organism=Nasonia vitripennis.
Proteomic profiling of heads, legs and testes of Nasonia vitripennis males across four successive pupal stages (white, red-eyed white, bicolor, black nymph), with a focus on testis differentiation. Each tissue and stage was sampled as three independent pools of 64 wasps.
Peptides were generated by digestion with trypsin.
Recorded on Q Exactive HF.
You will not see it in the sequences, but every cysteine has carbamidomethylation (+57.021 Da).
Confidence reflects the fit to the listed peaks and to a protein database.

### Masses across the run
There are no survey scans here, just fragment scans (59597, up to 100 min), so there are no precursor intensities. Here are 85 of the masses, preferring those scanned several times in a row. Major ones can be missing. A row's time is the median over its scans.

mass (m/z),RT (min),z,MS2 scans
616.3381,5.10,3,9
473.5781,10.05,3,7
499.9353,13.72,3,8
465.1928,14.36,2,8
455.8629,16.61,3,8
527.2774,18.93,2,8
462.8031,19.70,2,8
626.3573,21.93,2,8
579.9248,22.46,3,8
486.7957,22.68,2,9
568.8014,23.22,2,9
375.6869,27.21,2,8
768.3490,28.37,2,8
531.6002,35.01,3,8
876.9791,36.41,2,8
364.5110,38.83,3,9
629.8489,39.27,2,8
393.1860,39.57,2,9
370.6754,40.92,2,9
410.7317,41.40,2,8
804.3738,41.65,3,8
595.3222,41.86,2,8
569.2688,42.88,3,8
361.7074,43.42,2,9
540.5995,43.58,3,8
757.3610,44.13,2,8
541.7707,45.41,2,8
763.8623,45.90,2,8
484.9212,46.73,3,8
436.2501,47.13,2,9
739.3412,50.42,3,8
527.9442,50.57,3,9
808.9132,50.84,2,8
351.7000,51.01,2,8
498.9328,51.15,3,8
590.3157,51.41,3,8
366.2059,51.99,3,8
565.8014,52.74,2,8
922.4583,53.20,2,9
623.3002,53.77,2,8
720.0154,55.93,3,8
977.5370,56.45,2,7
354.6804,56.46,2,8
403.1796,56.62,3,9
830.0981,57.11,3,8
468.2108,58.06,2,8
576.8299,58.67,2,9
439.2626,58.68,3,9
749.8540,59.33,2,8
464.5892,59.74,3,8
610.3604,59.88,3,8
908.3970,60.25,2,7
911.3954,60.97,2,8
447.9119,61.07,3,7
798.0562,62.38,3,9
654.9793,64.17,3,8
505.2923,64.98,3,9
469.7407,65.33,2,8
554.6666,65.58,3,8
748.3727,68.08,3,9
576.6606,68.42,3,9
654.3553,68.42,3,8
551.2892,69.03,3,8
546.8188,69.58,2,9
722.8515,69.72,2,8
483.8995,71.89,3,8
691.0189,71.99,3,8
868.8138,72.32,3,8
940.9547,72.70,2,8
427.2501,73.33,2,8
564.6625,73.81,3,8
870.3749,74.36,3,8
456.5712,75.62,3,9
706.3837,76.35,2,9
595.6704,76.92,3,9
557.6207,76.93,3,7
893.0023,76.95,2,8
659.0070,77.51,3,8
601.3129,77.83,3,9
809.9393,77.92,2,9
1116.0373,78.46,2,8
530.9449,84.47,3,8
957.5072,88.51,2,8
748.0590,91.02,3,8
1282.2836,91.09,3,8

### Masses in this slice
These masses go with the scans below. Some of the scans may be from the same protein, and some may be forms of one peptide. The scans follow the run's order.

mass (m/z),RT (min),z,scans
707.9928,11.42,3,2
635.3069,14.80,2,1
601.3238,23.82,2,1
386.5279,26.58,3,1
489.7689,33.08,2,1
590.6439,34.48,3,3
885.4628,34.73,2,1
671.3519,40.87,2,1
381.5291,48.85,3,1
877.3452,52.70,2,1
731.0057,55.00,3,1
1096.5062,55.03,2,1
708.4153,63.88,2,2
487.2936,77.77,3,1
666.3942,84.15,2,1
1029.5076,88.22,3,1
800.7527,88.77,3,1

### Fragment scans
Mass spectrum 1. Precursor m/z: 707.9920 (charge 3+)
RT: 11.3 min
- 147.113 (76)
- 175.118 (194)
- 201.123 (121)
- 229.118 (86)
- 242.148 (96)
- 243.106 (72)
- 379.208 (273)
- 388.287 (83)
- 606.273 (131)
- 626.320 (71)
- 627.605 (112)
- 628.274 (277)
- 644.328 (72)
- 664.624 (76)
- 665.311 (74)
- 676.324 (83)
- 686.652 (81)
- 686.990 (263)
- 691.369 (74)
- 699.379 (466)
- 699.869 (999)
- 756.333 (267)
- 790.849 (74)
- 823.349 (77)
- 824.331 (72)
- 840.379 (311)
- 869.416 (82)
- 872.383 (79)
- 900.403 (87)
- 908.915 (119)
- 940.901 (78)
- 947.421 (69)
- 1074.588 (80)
Best hit: LQHVM[+15.9949]QM[+15.9949]ESHIQNHSDR (90%)
Protein: Importin N-terminal domain-containing protein (A0A7M7H719)
Assignments: 175.118: y1+, 242.148: b2+, 379.208: b3+, 627.605: y15+++, 628.274: y5+, 686.652: prec-CH4SO+++, 756.333: y6+, 840.379: y14-CH4SO++, 869.416: y7+, 872.383: y14++, 900.403: b7+, 940.901: y15++

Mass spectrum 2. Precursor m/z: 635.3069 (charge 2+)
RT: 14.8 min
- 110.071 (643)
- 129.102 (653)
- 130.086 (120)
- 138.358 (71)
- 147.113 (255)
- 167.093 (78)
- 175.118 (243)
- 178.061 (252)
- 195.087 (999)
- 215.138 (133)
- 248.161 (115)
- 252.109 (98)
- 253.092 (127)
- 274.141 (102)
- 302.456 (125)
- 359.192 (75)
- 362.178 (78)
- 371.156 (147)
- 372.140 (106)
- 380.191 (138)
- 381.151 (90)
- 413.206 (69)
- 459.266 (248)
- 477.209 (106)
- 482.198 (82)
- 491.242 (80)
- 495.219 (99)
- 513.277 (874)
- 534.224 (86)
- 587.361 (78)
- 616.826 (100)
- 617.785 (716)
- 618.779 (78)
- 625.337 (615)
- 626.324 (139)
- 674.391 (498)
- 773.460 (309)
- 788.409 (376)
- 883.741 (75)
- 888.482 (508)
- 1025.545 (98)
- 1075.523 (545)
Best hit: GHGETPSIDQTK (99%)
Protein: mRNA guanylyltransferase (A0A7M7HC32)
Assignments: 110.071: immonium H, 129.102: y1-H2O+, 130.086: y1-NH3+, 147.113: y1+, 167.093: a2+, 195.087: b2+, 248.161: y2+, 252.109: b3+, 359.192: y3-NH3+, 381.151: b4+, 482.198: b5+, 491.242: y4+, 788.409: y7+, 1075.523: y10+
Likely also present: EIHDVSKGNLR, 2+, precursor 634.34. Ions: 175.118: y1+, 380.191: b3+, 459.266: y4+, 495.219: b4+, 587.361: y5+, 674.391: y6+, 773.460: y7+, 1025.545: y9+

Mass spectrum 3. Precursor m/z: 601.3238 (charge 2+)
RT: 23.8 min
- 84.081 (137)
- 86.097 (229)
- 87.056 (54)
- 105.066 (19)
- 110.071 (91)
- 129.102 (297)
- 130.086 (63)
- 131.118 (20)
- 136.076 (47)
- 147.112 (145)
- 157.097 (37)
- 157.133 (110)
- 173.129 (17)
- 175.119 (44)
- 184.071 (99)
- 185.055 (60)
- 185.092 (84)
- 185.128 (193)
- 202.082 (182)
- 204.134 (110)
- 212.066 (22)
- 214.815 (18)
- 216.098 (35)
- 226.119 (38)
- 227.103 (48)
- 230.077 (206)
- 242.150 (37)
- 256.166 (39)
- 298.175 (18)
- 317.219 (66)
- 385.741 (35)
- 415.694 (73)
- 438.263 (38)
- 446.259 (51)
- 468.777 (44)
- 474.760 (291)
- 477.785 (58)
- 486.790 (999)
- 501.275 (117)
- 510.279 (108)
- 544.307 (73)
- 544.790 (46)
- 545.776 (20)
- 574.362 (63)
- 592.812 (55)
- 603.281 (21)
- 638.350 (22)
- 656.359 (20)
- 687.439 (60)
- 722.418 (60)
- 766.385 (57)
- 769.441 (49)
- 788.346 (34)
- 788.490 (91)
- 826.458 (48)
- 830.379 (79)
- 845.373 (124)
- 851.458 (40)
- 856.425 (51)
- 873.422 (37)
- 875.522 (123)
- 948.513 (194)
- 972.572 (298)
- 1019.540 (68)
Best hit: NDPSTIKELGK (99%)
Protein: Uncharacterized protein (100114100, A0A7M7M7X9)
Assignments: 84.081: immonium K-NH3, 86.097: immonium L/I, 87.056: a1+, 129.102: y1-H2O+, 130.086: y1-NH3+, 147.112: y1+, 157.097: internal PS-CO, 185.092: internal PS, 202.082: a2+, 204.134: y2+, 212.066: b2-H2O+, 230.077: b2+, 317.219: y3+, 385.741: y7-H2O++, 438.263: y8++, 446.259: y4+, 477.785: y9-H2O++, 486.790: y9++, 544.307: y10++, 574.362: y5+, 592.812: prec-NH3++, 656.359: internal PSTIKE, 687.439: y6+, 788.490: y7+, 875.522: y8+, 972.572: y9+

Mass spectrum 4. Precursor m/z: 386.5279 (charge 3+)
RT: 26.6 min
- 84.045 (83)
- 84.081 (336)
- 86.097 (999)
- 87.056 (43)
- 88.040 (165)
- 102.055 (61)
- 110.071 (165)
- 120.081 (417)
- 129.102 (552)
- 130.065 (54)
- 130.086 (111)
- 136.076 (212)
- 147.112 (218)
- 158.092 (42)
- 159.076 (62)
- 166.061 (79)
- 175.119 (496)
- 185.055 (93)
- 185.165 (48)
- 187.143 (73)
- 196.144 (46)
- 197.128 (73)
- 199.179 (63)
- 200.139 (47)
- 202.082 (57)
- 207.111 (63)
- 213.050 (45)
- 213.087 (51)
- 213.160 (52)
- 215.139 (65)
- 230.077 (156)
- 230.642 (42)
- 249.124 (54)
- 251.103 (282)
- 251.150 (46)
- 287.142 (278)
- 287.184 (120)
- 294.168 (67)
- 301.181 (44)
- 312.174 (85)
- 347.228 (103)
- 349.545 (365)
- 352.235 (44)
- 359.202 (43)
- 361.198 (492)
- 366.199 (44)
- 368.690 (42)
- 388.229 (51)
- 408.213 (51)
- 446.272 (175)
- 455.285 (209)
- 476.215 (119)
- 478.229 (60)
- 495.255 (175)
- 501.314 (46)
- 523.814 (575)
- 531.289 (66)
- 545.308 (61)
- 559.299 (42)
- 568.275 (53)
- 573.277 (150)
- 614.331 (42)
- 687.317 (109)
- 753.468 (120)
Best hit: DNIKNPDWR (99%)
Protein: Importin N-terminal domain-containing protein (A0A7M7H719)
Assignments: 84.081: immonium K-NH3, 86.097: immonium L/I, 87.056: immonium N, 88.040: a1+, 158.092: y1-NH3+, 175.119: y1+, 202.082: a2+, 213.050: b2-NH3+, 230.077: b2+, 287.142: y4++, 361.198: y2+, 408.213: y6++, 568.275: b5-NH3+, 573.277: y4+, 687.317: y5+

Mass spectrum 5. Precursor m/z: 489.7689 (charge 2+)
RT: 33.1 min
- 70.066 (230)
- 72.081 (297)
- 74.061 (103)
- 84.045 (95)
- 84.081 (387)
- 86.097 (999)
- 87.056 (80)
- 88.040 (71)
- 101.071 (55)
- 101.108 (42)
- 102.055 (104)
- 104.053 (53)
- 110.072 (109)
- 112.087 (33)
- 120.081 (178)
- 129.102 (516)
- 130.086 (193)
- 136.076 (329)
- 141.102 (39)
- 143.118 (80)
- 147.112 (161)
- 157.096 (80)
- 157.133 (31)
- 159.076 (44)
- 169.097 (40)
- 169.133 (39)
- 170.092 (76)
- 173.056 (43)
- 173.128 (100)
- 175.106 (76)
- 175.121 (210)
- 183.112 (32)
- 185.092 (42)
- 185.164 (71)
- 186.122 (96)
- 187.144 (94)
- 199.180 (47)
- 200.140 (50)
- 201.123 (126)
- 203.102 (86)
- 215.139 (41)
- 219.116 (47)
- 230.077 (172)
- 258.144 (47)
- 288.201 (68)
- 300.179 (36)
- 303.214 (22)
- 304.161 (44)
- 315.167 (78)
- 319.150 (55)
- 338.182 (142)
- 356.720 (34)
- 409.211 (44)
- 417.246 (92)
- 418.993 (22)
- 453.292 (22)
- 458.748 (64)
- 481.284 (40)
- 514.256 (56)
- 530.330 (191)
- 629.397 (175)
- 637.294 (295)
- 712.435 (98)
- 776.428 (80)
Best hit: TTM[+15.9949]VILER (99%)
Protein: Importin N-terminal domain-containing protein (A0A7M7H719)
Assignments: 72.081: immonium V, 74.061: a1+, 84.045: immonium E-H2O, 86.097: immonium L/I, 102.055: immonium E, 104.053: immonium M, 112.087: immonium R-NH3, 175.106: a2+, 175.121: y1+, 185.092: b2-H2O+, 203.102: b2+, 304.161: y2+, 417.246: y3+, 530.330: y4+, 629.397: y5+, 712.435: y6-CH4SO+, 776.428: y6+

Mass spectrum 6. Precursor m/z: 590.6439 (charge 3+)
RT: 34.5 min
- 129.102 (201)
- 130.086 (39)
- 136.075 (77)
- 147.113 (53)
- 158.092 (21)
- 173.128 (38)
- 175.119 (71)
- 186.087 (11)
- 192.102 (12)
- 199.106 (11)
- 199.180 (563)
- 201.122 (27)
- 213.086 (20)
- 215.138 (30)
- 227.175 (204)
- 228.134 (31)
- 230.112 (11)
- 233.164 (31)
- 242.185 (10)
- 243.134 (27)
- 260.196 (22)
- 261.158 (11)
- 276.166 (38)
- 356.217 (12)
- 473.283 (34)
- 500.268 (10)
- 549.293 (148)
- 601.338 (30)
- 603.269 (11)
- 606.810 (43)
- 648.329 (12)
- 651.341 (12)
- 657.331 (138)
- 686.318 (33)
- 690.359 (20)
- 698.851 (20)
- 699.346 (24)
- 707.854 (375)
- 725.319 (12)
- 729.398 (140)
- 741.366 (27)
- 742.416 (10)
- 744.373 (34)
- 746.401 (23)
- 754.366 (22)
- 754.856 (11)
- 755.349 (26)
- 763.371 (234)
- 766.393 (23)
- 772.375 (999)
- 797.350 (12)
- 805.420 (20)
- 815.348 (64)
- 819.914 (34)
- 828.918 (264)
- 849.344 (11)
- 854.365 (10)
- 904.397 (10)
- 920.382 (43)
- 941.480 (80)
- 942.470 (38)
Best hit: LLETTDRPDGAQANLR (99%)
Protein: Importin N-terminal domain-containing protein (A0A7M7H719)
Assignments: 158.092: y1-NH3+, 175.119: y1+, 186.087: internal AN, 199.180: a2+, 213.086: internal PD, 215.138: internal LE-CO, 227.175: b2+, 228.134: internal NL, 243.134: internal LE, 356.217: b3+, 473.283: y4+, 549.293: y10++, 601.338: y5+, 606.810: y11++, 648.329: y12-H2O++, 657.331: y12++, 698.851: y13-H2O++, 699.346: y13-NH3++, 707.854: y13++, 729.398: y7+, 763.371: y14-H2O++, 772.375: y14++, 819.914: y15-H2O++, 828.918: y15++, 941.480: y9+

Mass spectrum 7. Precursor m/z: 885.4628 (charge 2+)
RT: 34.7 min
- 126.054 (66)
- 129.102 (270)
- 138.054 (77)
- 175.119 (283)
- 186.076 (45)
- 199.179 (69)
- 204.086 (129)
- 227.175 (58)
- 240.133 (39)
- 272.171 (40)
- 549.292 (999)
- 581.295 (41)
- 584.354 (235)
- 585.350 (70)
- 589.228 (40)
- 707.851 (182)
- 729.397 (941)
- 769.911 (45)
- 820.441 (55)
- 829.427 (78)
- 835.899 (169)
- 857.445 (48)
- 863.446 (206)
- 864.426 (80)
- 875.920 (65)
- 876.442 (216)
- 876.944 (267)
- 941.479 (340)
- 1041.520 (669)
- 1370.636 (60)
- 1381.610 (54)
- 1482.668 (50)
The same neutral mass as scan 6, at another charge and at about the same time. The peaks in common include that scan's b2+, y1+, y7+, y9+, y10++ and y13++.
Best hit: LLETTDRPDGAQANLR (90%)
Protein: Importin N-terminal domain-containing protein (A0A7M7H719)
Assignments: 175.119: y1+, 199.179: a2+, 227.175: b2+, 549.292: y10++, 707.851: y13++, 729.397: y7+, 829.427: b7+, 876.442: prec-H2O++, 876.944: prec-NH3++, 941.479: y9+, 1041.520: b9+

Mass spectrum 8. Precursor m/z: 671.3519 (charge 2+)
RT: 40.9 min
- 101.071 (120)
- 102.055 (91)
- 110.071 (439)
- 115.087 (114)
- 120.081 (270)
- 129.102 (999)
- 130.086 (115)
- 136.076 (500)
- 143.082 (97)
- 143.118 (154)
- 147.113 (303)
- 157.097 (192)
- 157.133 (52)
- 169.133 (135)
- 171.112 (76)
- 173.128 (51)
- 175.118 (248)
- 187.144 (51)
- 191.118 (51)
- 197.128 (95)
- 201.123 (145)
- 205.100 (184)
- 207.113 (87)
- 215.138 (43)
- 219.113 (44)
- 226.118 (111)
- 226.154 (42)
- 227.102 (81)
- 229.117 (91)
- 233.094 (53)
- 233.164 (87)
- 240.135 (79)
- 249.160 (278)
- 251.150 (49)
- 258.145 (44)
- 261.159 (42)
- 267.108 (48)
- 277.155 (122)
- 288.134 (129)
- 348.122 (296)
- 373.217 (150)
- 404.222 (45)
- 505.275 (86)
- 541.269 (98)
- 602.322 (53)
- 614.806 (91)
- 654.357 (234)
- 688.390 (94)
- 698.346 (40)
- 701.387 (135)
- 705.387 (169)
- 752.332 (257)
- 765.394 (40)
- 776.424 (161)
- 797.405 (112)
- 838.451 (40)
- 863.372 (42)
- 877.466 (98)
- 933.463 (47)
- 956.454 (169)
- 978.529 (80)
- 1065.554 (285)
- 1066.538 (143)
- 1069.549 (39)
Best hit: LYSTTASLTGATR (99%)
Protein: C2H2-type domain-containing protein (100677884, A0A7M7IS45)
Assignments: 136.076: immonium Y, 175.118: y1+, 249.160: a2+, 277.155: b2+, 404.222: y4+, 505.275: y5+, 614.806: y12++, 705.387: y7+, 776.424: y8+, 877.466: y9+, 978.529: y10+, 1065.554: y11+, 1066.538: b11+

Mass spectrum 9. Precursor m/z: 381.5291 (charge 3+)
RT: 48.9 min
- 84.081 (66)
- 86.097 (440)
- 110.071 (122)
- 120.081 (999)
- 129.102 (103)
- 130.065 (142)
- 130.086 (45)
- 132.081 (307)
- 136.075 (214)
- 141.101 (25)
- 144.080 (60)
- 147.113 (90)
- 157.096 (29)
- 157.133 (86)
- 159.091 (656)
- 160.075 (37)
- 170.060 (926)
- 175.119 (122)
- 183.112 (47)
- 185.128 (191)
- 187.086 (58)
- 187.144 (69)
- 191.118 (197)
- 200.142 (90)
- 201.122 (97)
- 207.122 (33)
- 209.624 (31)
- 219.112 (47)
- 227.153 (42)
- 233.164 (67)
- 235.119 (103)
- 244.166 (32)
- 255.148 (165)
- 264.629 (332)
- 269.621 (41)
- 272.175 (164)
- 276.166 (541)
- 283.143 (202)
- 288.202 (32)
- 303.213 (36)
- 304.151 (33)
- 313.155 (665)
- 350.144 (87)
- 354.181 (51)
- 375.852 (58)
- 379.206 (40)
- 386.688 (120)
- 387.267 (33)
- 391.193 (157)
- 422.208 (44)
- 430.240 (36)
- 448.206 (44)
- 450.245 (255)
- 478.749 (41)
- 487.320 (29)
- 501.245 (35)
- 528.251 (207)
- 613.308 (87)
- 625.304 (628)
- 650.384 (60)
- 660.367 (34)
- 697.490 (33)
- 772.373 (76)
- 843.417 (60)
Best hit: WLAFPHDTR (99%)
Protein: Importin N-terminal domain-containing protein (A0A7M7H719)
Assignments: 86.097: immonium L/I, 110.071: immonium H, 120.081: immonium F, 157.133: internal LA-CO, 159.091: immonium W, 175.119: y1+, 185.128: internal LA, 191.118: internal AF-CO, 207.122: internal PH-CO, 219.112: internal AF, 235.119: internal PH, 264.629: y4++, 272.175: a2+, 276.166: y2+, 304.151: y5-H2O++, 313.155: y5++, 350.144: internal PHD, 375.852: prec-NH3+++, 386.688: y6++, 391.193: y3+, 422.208: y7++, 478.749: y8++, 528.251: y4+, 625.304: y5+, 772.373: y6+

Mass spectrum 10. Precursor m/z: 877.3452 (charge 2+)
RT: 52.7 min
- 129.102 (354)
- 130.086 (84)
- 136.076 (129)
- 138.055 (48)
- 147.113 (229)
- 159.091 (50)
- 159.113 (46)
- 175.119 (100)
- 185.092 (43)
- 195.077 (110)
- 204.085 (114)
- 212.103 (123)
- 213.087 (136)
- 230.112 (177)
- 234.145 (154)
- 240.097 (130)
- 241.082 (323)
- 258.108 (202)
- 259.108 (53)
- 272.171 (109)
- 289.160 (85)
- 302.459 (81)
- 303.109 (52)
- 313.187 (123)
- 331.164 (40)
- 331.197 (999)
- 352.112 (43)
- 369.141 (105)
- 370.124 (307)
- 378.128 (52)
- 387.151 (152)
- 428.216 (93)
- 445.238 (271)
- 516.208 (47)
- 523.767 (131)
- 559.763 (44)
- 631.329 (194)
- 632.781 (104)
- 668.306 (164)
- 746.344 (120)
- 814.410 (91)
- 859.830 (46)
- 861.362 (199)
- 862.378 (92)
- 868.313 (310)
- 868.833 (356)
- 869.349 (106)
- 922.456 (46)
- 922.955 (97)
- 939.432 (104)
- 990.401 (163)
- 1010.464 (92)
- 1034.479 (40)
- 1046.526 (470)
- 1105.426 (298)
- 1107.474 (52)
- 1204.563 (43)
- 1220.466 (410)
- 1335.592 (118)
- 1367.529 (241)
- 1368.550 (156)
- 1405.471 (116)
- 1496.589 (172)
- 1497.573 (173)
Best hit: QEEFDDEDDWNPSK (99%)
Protein: Importin N-terminal domain-containing protein (A0A7M7H719)
Assignments: 129.102: y1-H2O+, 130.086: y1-NH3+, 147.113: y1+, 159.091: immonium W, 185.092: internal PS, 212.103: internal NP, 230.112: a2+, 234.145: y2+, 240.097: b2-H2O+, 241.082: b2-NH3+, 258.108: b2+, 313.187: y3-H2O+, 331.197: y3+, 369.141: b3-H2O+, 370.124: b3-NH3+, 378.128: internal FDD, 387.151: b3+, 428.216: y4-NH3+, 445.238: y4+, 516.208: b4-H2O+, 631.329: y5+, 746.344: y6+, 861.362: y7+, 868.833: prec-NH3++, 990.401: y8+, 1105.426: y9+, 1220.466: y10+, 1367.529: y11+, 1405.471: b11-H2O+, 1496.589: y12+

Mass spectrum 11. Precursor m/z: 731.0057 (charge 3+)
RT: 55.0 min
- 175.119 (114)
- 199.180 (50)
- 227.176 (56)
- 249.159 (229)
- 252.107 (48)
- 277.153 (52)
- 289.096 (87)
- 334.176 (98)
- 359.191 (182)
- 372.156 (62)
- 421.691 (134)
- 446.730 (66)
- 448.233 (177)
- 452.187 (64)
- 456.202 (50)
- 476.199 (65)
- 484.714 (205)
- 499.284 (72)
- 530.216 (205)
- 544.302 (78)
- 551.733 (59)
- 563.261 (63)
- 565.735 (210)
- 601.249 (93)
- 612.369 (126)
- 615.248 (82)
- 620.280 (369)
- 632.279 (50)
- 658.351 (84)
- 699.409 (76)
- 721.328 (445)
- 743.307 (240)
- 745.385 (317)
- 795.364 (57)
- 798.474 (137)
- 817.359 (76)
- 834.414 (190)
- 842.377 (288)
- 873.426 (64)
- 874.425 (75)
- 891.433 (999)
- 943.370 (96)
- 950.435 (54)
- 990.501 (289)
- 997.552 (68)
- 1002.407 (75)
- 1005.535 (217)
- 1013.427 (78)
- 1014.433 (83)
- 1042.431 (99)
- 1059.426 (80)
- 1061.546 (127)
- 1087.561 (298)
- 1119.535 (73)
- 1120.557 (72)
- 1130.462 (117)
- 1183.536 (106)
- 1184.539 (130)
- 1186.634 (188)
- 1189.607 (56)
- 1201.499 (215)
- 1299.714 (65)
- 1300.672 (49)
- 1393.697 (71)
Best hit: NHAEYQVCGAAVGLTGDICR (99%)
Protein: Importin N-terminal domain-containing protein (A0A7M7H719)
Assignments: 175.119: y1+, 252.107: b2+, 289.096: internal CGA, 372.156: b6++, 421.691: b7++, 448.233: y3+, 452.187: b4+, 530.216: b9++, 563.261: y4+, 565.735: b10++, 601.249: b11++, 615.248: b5+, 620.280: y5+, 721.328: y6+, 743.307: b6+, 834.414: y7+, 842.377: b7+, 873.426: y8-H2O+, 891.433: y8+, 990.501: y9+, 1002.407: b8+, 1059.426: b9+, 1061.546: y10+, 1130.462: b10+, 1189.607: y12+, 1201.499: b11+
Likely also present: KQEIISVSSDVLFSNGKPDK, 3+, precursor 731.06. Ions: 359.191: y3+, 499.284: b4+, 612.369: b5+, 658.351: y6+, 745.385: y7+, 798.474: b7+, 1005.535: y9+, 1087.561: b10+, 1186.634: b11+, 1299.714: b12+, 1393.697: y13+

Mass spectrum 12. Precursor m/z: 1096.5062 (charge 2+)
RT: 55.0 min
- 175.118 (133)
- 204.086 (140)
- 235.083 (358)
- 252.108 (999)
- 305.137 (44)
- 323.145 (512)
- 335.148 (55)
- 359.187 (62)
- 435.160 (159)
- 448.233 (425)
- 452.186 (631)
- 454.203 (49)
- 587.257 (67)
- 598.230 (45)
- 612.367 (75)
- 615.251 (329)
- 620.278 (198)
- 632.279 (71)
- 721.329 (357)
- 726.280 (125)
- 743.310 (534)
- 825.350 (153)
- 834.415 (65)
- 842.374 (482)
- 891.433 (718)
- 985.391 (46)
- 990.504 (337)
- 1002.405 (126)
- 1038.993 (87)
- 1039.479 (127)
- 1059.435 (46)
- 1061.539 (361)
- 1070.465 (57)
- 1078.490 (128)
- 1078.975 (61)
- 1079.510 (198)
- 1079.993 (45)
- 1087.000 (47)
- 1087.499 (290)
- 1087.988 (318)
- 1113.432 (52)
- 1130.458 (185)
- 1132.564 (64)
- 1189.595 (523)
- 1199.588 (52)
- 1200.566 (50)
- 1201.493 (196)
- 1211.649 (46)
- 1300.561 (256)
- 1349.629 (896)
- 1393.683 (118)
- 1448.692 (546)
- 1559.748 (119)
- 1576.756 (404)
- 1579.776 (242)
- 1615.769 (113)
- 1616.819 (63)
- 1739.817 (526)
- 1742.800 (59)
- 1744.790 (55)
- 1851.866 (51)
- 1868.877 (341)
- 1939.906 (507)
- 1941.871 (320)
Best hit: NHAEYQVCGAAVGLTGDICR isolated at M+1 (99%)
Protein: Importin N-terminal domain-containing protein (A0A7M7H719)
Assignments: 175.118: y1+, 235.083: b2-NH3+, 252.108: b2+, 305.137: b3-H2O+, 323.145: b3+, 335.148: y2+, 435.160: b4-NH3+, 448.233: y3+, 452.186: b4+, 587.257: a5+, 598.230: b5-NH3+, 615.251: b5+, 620.278: y5+, 721.329: y6+, 726.280: b6-NH3+, 743.310: b6+, 825.350: b7-NH3+, 834.415: y7+, 842.374: b7+, 891.433: y8+, 985.391: b8-NH3+, 990.504: y9+, 1002.405: b8+, 1038.993: y19++, 1059.435: b9+, 1061.539: y10+, 1087.000: prec-H2O++, 1087.499: prec-NH3++, 1113.432: b10-NH3+, 1130.458: b10+, 1132.564: y11+, 1189.595: y12+, 1201.493: b11+, 1300.561: b12+, 1349.629: y13+, 1448.692: y14+, 1559.748: y15-NH3+, 1576.756: y15+, 1739.817: y16+, 1868.877: y17+, 1939.906: y18+

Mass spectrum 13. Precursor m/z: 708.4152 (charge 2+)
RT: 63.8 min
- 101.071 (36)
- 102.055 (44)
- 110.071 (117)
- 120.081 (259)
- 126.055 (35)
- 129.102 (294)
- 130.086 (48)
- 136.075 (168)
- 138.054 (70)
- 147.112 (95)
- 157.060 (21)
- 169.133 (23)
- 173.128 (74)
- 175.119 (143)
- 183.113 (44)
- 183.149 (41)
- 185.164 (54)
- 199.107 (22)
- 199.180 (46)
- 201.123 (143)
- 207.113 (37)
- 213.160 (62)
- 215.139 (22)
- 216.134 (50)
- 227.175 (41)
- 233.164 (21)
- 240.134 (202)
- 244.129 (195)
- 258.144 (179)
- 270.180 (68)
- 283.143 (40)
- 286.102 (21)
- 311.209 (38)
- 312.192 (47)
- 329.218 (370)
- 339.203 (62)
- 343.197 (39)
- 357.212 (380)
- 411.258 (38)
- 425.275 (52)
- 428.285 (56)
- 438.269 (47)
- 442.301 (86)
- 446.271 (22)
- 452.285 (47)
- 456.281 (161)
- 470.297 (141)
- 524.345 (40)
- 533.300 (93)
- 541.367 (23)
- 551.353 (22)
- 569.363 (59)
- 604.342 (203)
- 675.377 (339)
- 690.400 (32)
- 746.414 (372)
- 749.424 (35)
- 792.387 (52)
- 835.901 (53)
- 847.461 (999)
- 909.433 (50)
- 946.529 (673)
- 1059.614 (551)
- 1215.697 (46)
Best hit: LSGVLVTAAASTVAR (99%)
Protein: Importin N-terminal domain-containing protein (A0A7M7H719)
Assignments: 173.128: a2+, 175.119: y1+, 183.113: b2-H2O+, 185.164: internal VL-CO, 201.123: b2+, 213.160: internal VL, 240.134: b3-H2O+, 244.129: internal SGV, 258.144: b3+, 270.180: internal GVL, 329.218: a4+, 339.203: b4-H2O+, 343.197: internal VTAA, 357.212: b4+, 442.301: a5+, 446.271: y4+, 452.285: b5-H2O+, 470.297: b5+, 533.300: y5+, 541.367: a6+, 551.353: b6-H2O+, 569.363: b6+, 604.342: y6+, 675.377: y7+, 746.414: y8+, 847.461: y9+, 946.529: y10+, 1059.614: y11+, 1215.697: y13+

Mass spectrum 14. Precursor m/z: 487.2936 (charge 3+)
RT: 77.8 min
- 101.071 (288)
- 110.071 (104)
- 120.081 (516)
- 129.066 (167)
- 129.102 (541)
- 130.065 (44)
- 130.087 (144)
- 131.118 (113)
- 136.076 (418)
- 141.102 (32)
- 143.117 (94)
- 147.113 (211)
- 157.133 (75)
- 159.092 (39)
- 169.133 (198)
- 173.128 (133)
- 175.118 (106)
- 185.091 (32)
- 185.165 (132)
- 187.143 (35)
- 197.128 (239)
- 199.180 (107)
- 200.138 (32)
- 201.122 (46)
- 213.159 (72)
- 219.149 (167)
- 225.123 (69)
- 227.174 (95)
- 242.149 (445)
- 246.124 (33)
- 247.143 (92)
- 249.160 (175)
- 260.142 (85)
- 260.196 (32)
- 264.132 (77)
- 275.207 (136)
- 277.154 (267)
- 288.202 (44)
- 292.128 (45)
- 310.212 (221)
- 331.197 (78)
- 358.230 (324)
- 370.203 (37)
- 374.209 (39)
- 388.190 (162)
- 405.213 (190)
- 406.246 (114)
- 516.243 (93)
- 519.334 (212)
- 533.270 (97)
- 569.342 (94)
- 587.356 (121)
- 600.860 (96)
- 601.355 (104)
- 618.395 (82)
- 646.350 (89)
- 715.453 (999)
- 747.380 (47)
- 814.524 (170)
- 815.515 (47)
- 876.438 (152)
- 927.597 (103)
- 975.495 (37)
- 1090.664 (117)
Best hit: GALQYLVPVLMKK (99%)
Protein: Importin N-terminal domain-containing protein (A0A7M7H719)
Assignments: 101.071: a2+, 129.066: b2+, 129.102: y1-H2O+, 130.087: y1-NH3+, 136.076: immonium Y, 147.113: y1+, 169.133: internal VP-CO, 185.165: internal LV-CO, 197.128: internal VP, 213.159: internal LV, 242.149: b3+, 249.160: internal YL-CO, 260.142: internal MK, 264.132: internal QY-CO, 275.207: y2+, 277.154: internal YL, 292.128: internal QY, 310.212: internal LVP, 358.230: y6++, 370.203: b4+, 405.213: internal LQY, 406.246: y3+, 516.243: b5-NH3+, 519.334: y4+, 533.270: b5+, 601.355: y10-NH3++, 618.395: y5+, 646.350: b6+, 715.453: y6+, 814.524: y7+, 927.597: y8+, 1090.664: y9+

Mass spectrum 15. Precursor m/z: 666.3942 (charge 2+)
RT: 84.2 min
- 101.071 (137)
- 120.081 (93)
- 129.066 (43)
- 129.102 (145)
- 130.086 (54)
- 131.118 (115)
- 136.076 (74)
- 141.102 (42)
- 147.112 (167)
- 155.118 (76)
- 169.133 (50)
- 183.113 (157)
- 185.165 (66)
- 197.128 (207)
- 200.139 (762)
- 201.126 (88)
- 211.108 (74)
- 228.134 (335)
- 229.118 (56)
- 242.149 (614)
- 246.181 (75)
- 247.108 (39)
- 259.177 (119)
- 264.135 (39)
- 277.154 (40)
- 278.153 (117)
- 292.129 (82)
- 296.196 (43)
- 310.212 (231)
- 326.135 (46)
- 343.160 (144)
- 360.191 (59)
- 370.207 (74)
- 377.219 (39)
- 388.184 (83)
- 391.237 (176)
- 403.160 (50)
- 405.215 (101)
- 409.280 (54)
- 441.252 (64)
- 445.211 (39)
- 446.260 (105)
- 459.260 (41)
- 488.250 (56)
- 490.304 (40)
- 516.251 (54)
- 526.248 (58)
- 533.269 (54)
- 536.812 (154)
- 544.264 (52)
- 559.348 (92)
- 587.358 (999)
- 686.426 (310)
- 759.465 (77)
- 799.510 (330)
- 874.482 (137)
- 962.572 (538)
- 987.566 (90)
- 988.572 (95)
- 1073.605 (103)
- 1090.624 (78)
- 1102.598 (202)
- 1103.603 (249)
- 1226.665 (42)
Compared with scan 14, the neutral mass is about 128.09 Da lighter. Shared peaks include scan 14's b2+, b3+, b4+, b5+ and y1+. Moved by the same mass: that scan's y3+ to 278.153 (y2+ here), y5+ to 490.304 (y4+ here), y6+ to 587.358 (y5+ here), y7+ to 686.426 (y6+ here), y8+ to 799.510 (y7+ here).
Best hit: GALQYLVPVLMK (99%)
Protein: Importin N-terminal domain-containing protein (A0A7M7H719)
Assignments: 101.071: a2+, 129.066: b2+, 129.102: y1-H2O+, 130.086: y1-NH3+, 136.076: immonium Y, 147.112: y1+, 169.133: internal VP-CO, 197.128: internal VP, 242.149: b3+, 264.135: internal QY-CO, 277.154: internal YL, 278.153: y2+, 292.129: internal QY, 296.196: internal VPV, 310.212: internal LVP, 370.207: b4+, 391.237: y3+, 405.215: internal LQY, 409.280: internal LVPV, 441.252: internal PVLM, 490.304: y4+, 533.269: b5+, 587.358: y5+, 686.426: y6+, 799.510: y7+, 962.572: y8+, 1073.605: y9-NH3+, 1090.624: y9+

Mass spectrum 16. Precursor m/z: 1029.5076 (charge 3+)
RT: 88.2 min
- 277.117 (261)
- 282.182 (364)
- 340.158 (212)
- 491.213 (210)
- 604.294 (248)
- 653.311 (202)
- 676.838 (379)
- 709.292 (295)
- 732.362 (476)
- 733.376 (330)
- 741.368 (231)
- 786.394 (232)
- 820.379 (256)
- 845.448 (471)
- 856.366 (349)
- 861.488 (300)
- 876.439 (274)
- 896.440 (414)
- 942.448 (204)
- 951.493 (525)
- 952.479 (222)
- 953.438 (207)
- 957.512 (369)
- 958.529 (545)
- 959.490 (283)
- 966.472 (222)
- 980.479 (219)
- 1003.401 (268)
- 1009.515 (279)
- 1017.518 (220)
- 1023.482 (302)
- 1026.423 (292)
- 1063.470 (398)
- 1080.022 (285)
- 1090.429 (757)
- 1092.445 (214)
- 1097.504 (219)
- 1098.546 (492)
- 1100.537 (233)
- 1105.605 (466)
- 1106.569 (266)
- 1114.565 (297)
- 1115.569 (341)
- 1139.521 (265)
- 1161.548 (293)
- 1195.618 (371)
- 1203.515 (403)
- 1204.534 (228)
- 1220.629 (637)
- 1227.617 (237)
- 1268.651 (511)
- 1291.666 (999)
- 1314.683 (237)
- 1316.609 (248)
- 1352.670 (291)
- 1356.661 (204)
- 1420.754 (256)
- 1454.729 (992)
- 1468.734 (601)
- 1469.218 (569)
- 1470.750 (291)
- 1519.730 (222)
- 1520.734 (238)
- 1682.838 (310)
Best hit: KVTPEDAPQISDAIMTALLSM[+15.9949]FNSNSCK isolated at M+2 (90%)
Protein: Importin N-terminal domain-containing protein (A0A7M7H719)
Assignments: 653.311: b6-NH3+, 676.838: b13++, 709.292: y6+, 733.376: b14++, 741.368: b7+, 856.366: y7+, 876.439: b17-NH3++, 966.472: b9+, 1003.401: y8+, 1090.429: y9+, 1106.569: b21-NH3++, 1139.521: y10-CH4SO+, 1203.515: y10+, 1316.609: y11+, 1352.670: b13+

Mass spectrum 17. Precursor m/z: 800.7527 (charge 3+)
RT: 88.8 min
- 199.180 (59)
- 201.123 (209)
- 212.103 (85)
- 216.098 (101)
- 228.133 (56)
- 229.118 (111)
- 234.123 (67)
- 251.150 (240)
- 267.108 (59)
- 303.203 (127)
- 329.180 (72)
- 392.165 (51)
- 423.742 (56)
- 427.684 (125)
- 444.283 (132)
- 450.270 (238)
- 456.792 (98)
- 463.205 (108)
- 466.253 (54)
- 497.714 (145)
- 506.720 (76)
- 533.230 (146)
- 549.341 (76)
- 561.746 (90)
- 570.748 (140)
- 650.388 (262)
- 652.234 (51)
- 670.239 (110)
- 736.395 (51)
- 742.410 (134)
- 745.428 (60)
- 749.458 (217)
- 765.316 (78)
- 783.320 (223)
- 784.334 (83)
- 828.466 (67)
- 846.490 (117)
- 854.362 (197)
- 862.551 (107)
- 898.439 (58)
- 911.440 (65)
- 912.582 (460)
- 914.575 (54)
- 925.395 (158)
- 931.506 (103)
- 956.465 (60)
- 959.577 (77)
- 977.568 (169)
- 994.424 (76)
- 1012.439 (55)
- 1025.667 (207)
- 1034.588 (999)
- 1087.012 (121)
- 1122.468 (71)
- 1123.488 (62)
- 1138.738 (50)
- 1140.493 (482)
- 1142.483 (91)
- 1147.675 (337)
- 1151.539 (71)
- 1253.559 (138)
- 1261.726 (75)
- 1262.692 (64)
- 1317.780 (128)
Best hit: EHSDSNIAASAGLLGDLVTVFGVK (98%)
Protein: Importin N-terminal domain-containing protein (A0A7M7H719)
Assignments: 201.123: internal VT, 216.098: internal SAG, 228.133: internal NI, 229.118: internal DL, 267.108: b2+, 303.203: y3+, 329.180: internal SAGL, 392.165: b7++, 427.684: b8++, 450.270: y4+, 463.205: b9++, 497.714: b10-H2O++, 506.720: b10++, 533.230: b11-H2O++, 549.341: y5+, 561.746: b12-H2O++, 570.748: b12++, 650.388: y6+, 652.234: b6-H2O+, 670.239: b6+, 749.458: y7+, 765.316: b7-H2O+, 783.320: b7+, 854.362: b8+, 862.551: y8+, 925.395: b9+, 977.568: y9+, 994.424: b10-H2O+, 1012.439: b10+, 1034.588: y10+, 1122.468: b12-H2O+, 1140.493: b12+, 1147.675: y11+, 1253.559: b13+, 1317.780: y13+

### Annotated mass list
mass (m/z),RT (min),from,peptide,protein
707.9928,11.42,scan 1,LQHVM[+15.9949]QM[+15.9949]ESHIQNHSDR,Importin N-terminal domain-containing protein (A0A7M7H719)
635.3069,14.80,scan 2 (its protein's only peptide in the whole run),GHGETPSIDQTK,mRNA guanylyltransferase (A0A7M7HC32) (rests on one peptide)
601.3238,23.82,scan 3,NDPSTIKELGK,Uncharacterized protein (A0A7M7M7X9)
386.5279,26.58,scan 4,DNIKNPDWR,Importin N-terminal domain-containing protein (A0A7M7H719)
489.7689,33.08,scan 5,TTM[+15.9949]VILER,Importin N-terminal domain-containing protein (A0A7M7H719)
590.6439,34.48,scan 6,LLETTDRPDGAQANLR,Importin N-terminal domain-containing protein (A0A7M7H719)
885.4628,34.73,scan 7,LLETTDRPDGAQANLR,Importin N-terminal domain-containing protein (A0A7M7H719)
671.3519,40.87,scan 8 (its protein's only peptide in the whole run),LYSTTASLTGATR,C2H2-type domain-containing protein (A0A7M7IS45) (rests on one peptide)
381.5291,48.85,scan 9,WLAFPHDTR,Importin N-terminal domain-containing protein (A0A7M7H719)
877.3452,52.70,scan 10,QEEFDDEDDWNPSK,Importin N-terminal domain-containing protein (A0A7M7H719)
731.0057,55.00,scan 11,NHAEYQVCGAAVGLTGDICR,Importin N-terminal domain-containing protein (A0A7M7H719)
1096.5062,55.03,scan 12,NHAEYQVCGAAVGLTGDICR isolated at M+1,Importin N-terminal domain-containing protein (A0A7M7H719)
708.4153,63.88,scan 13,LSGVLVTAAASTVAR,Importin N-terminal domain-containing protein (A0A7M7H719)
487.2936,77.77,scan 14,GALQYLVPVLMKK,Importin N-terminal domain-containing protein (A0A7M7H719)
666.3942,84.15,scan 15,GALQYLVPVLMK,Importin N-terminal domain-containing protein (A0A7M7H719)
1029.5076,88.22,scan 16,KVTPEDAPQISDAIMTALLSM[+15.9949]FNSNSCK isolated at M+2,Importin N-terminal domain-containing protein (A0A7M7H719)
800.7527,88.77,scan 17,EHSDSNIAASAGLLGDLVTVFGVK,Importin N-terminal domain-containing protein (A0A7M7H719)

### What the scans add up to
- Scans 1, 4, 5, 6, 7, 9, 10, 11, 12, 13, 14, 15, 16 and 17: 12 peptides of Importin N-terminal domain-containing protein (A0A7M7H719). These scans cover residues 45-59, 85-93, 322-334, 338-351, 378-386, 515-530, 555-579, 599-626, 666-685 and 815-838 of its 887 residues.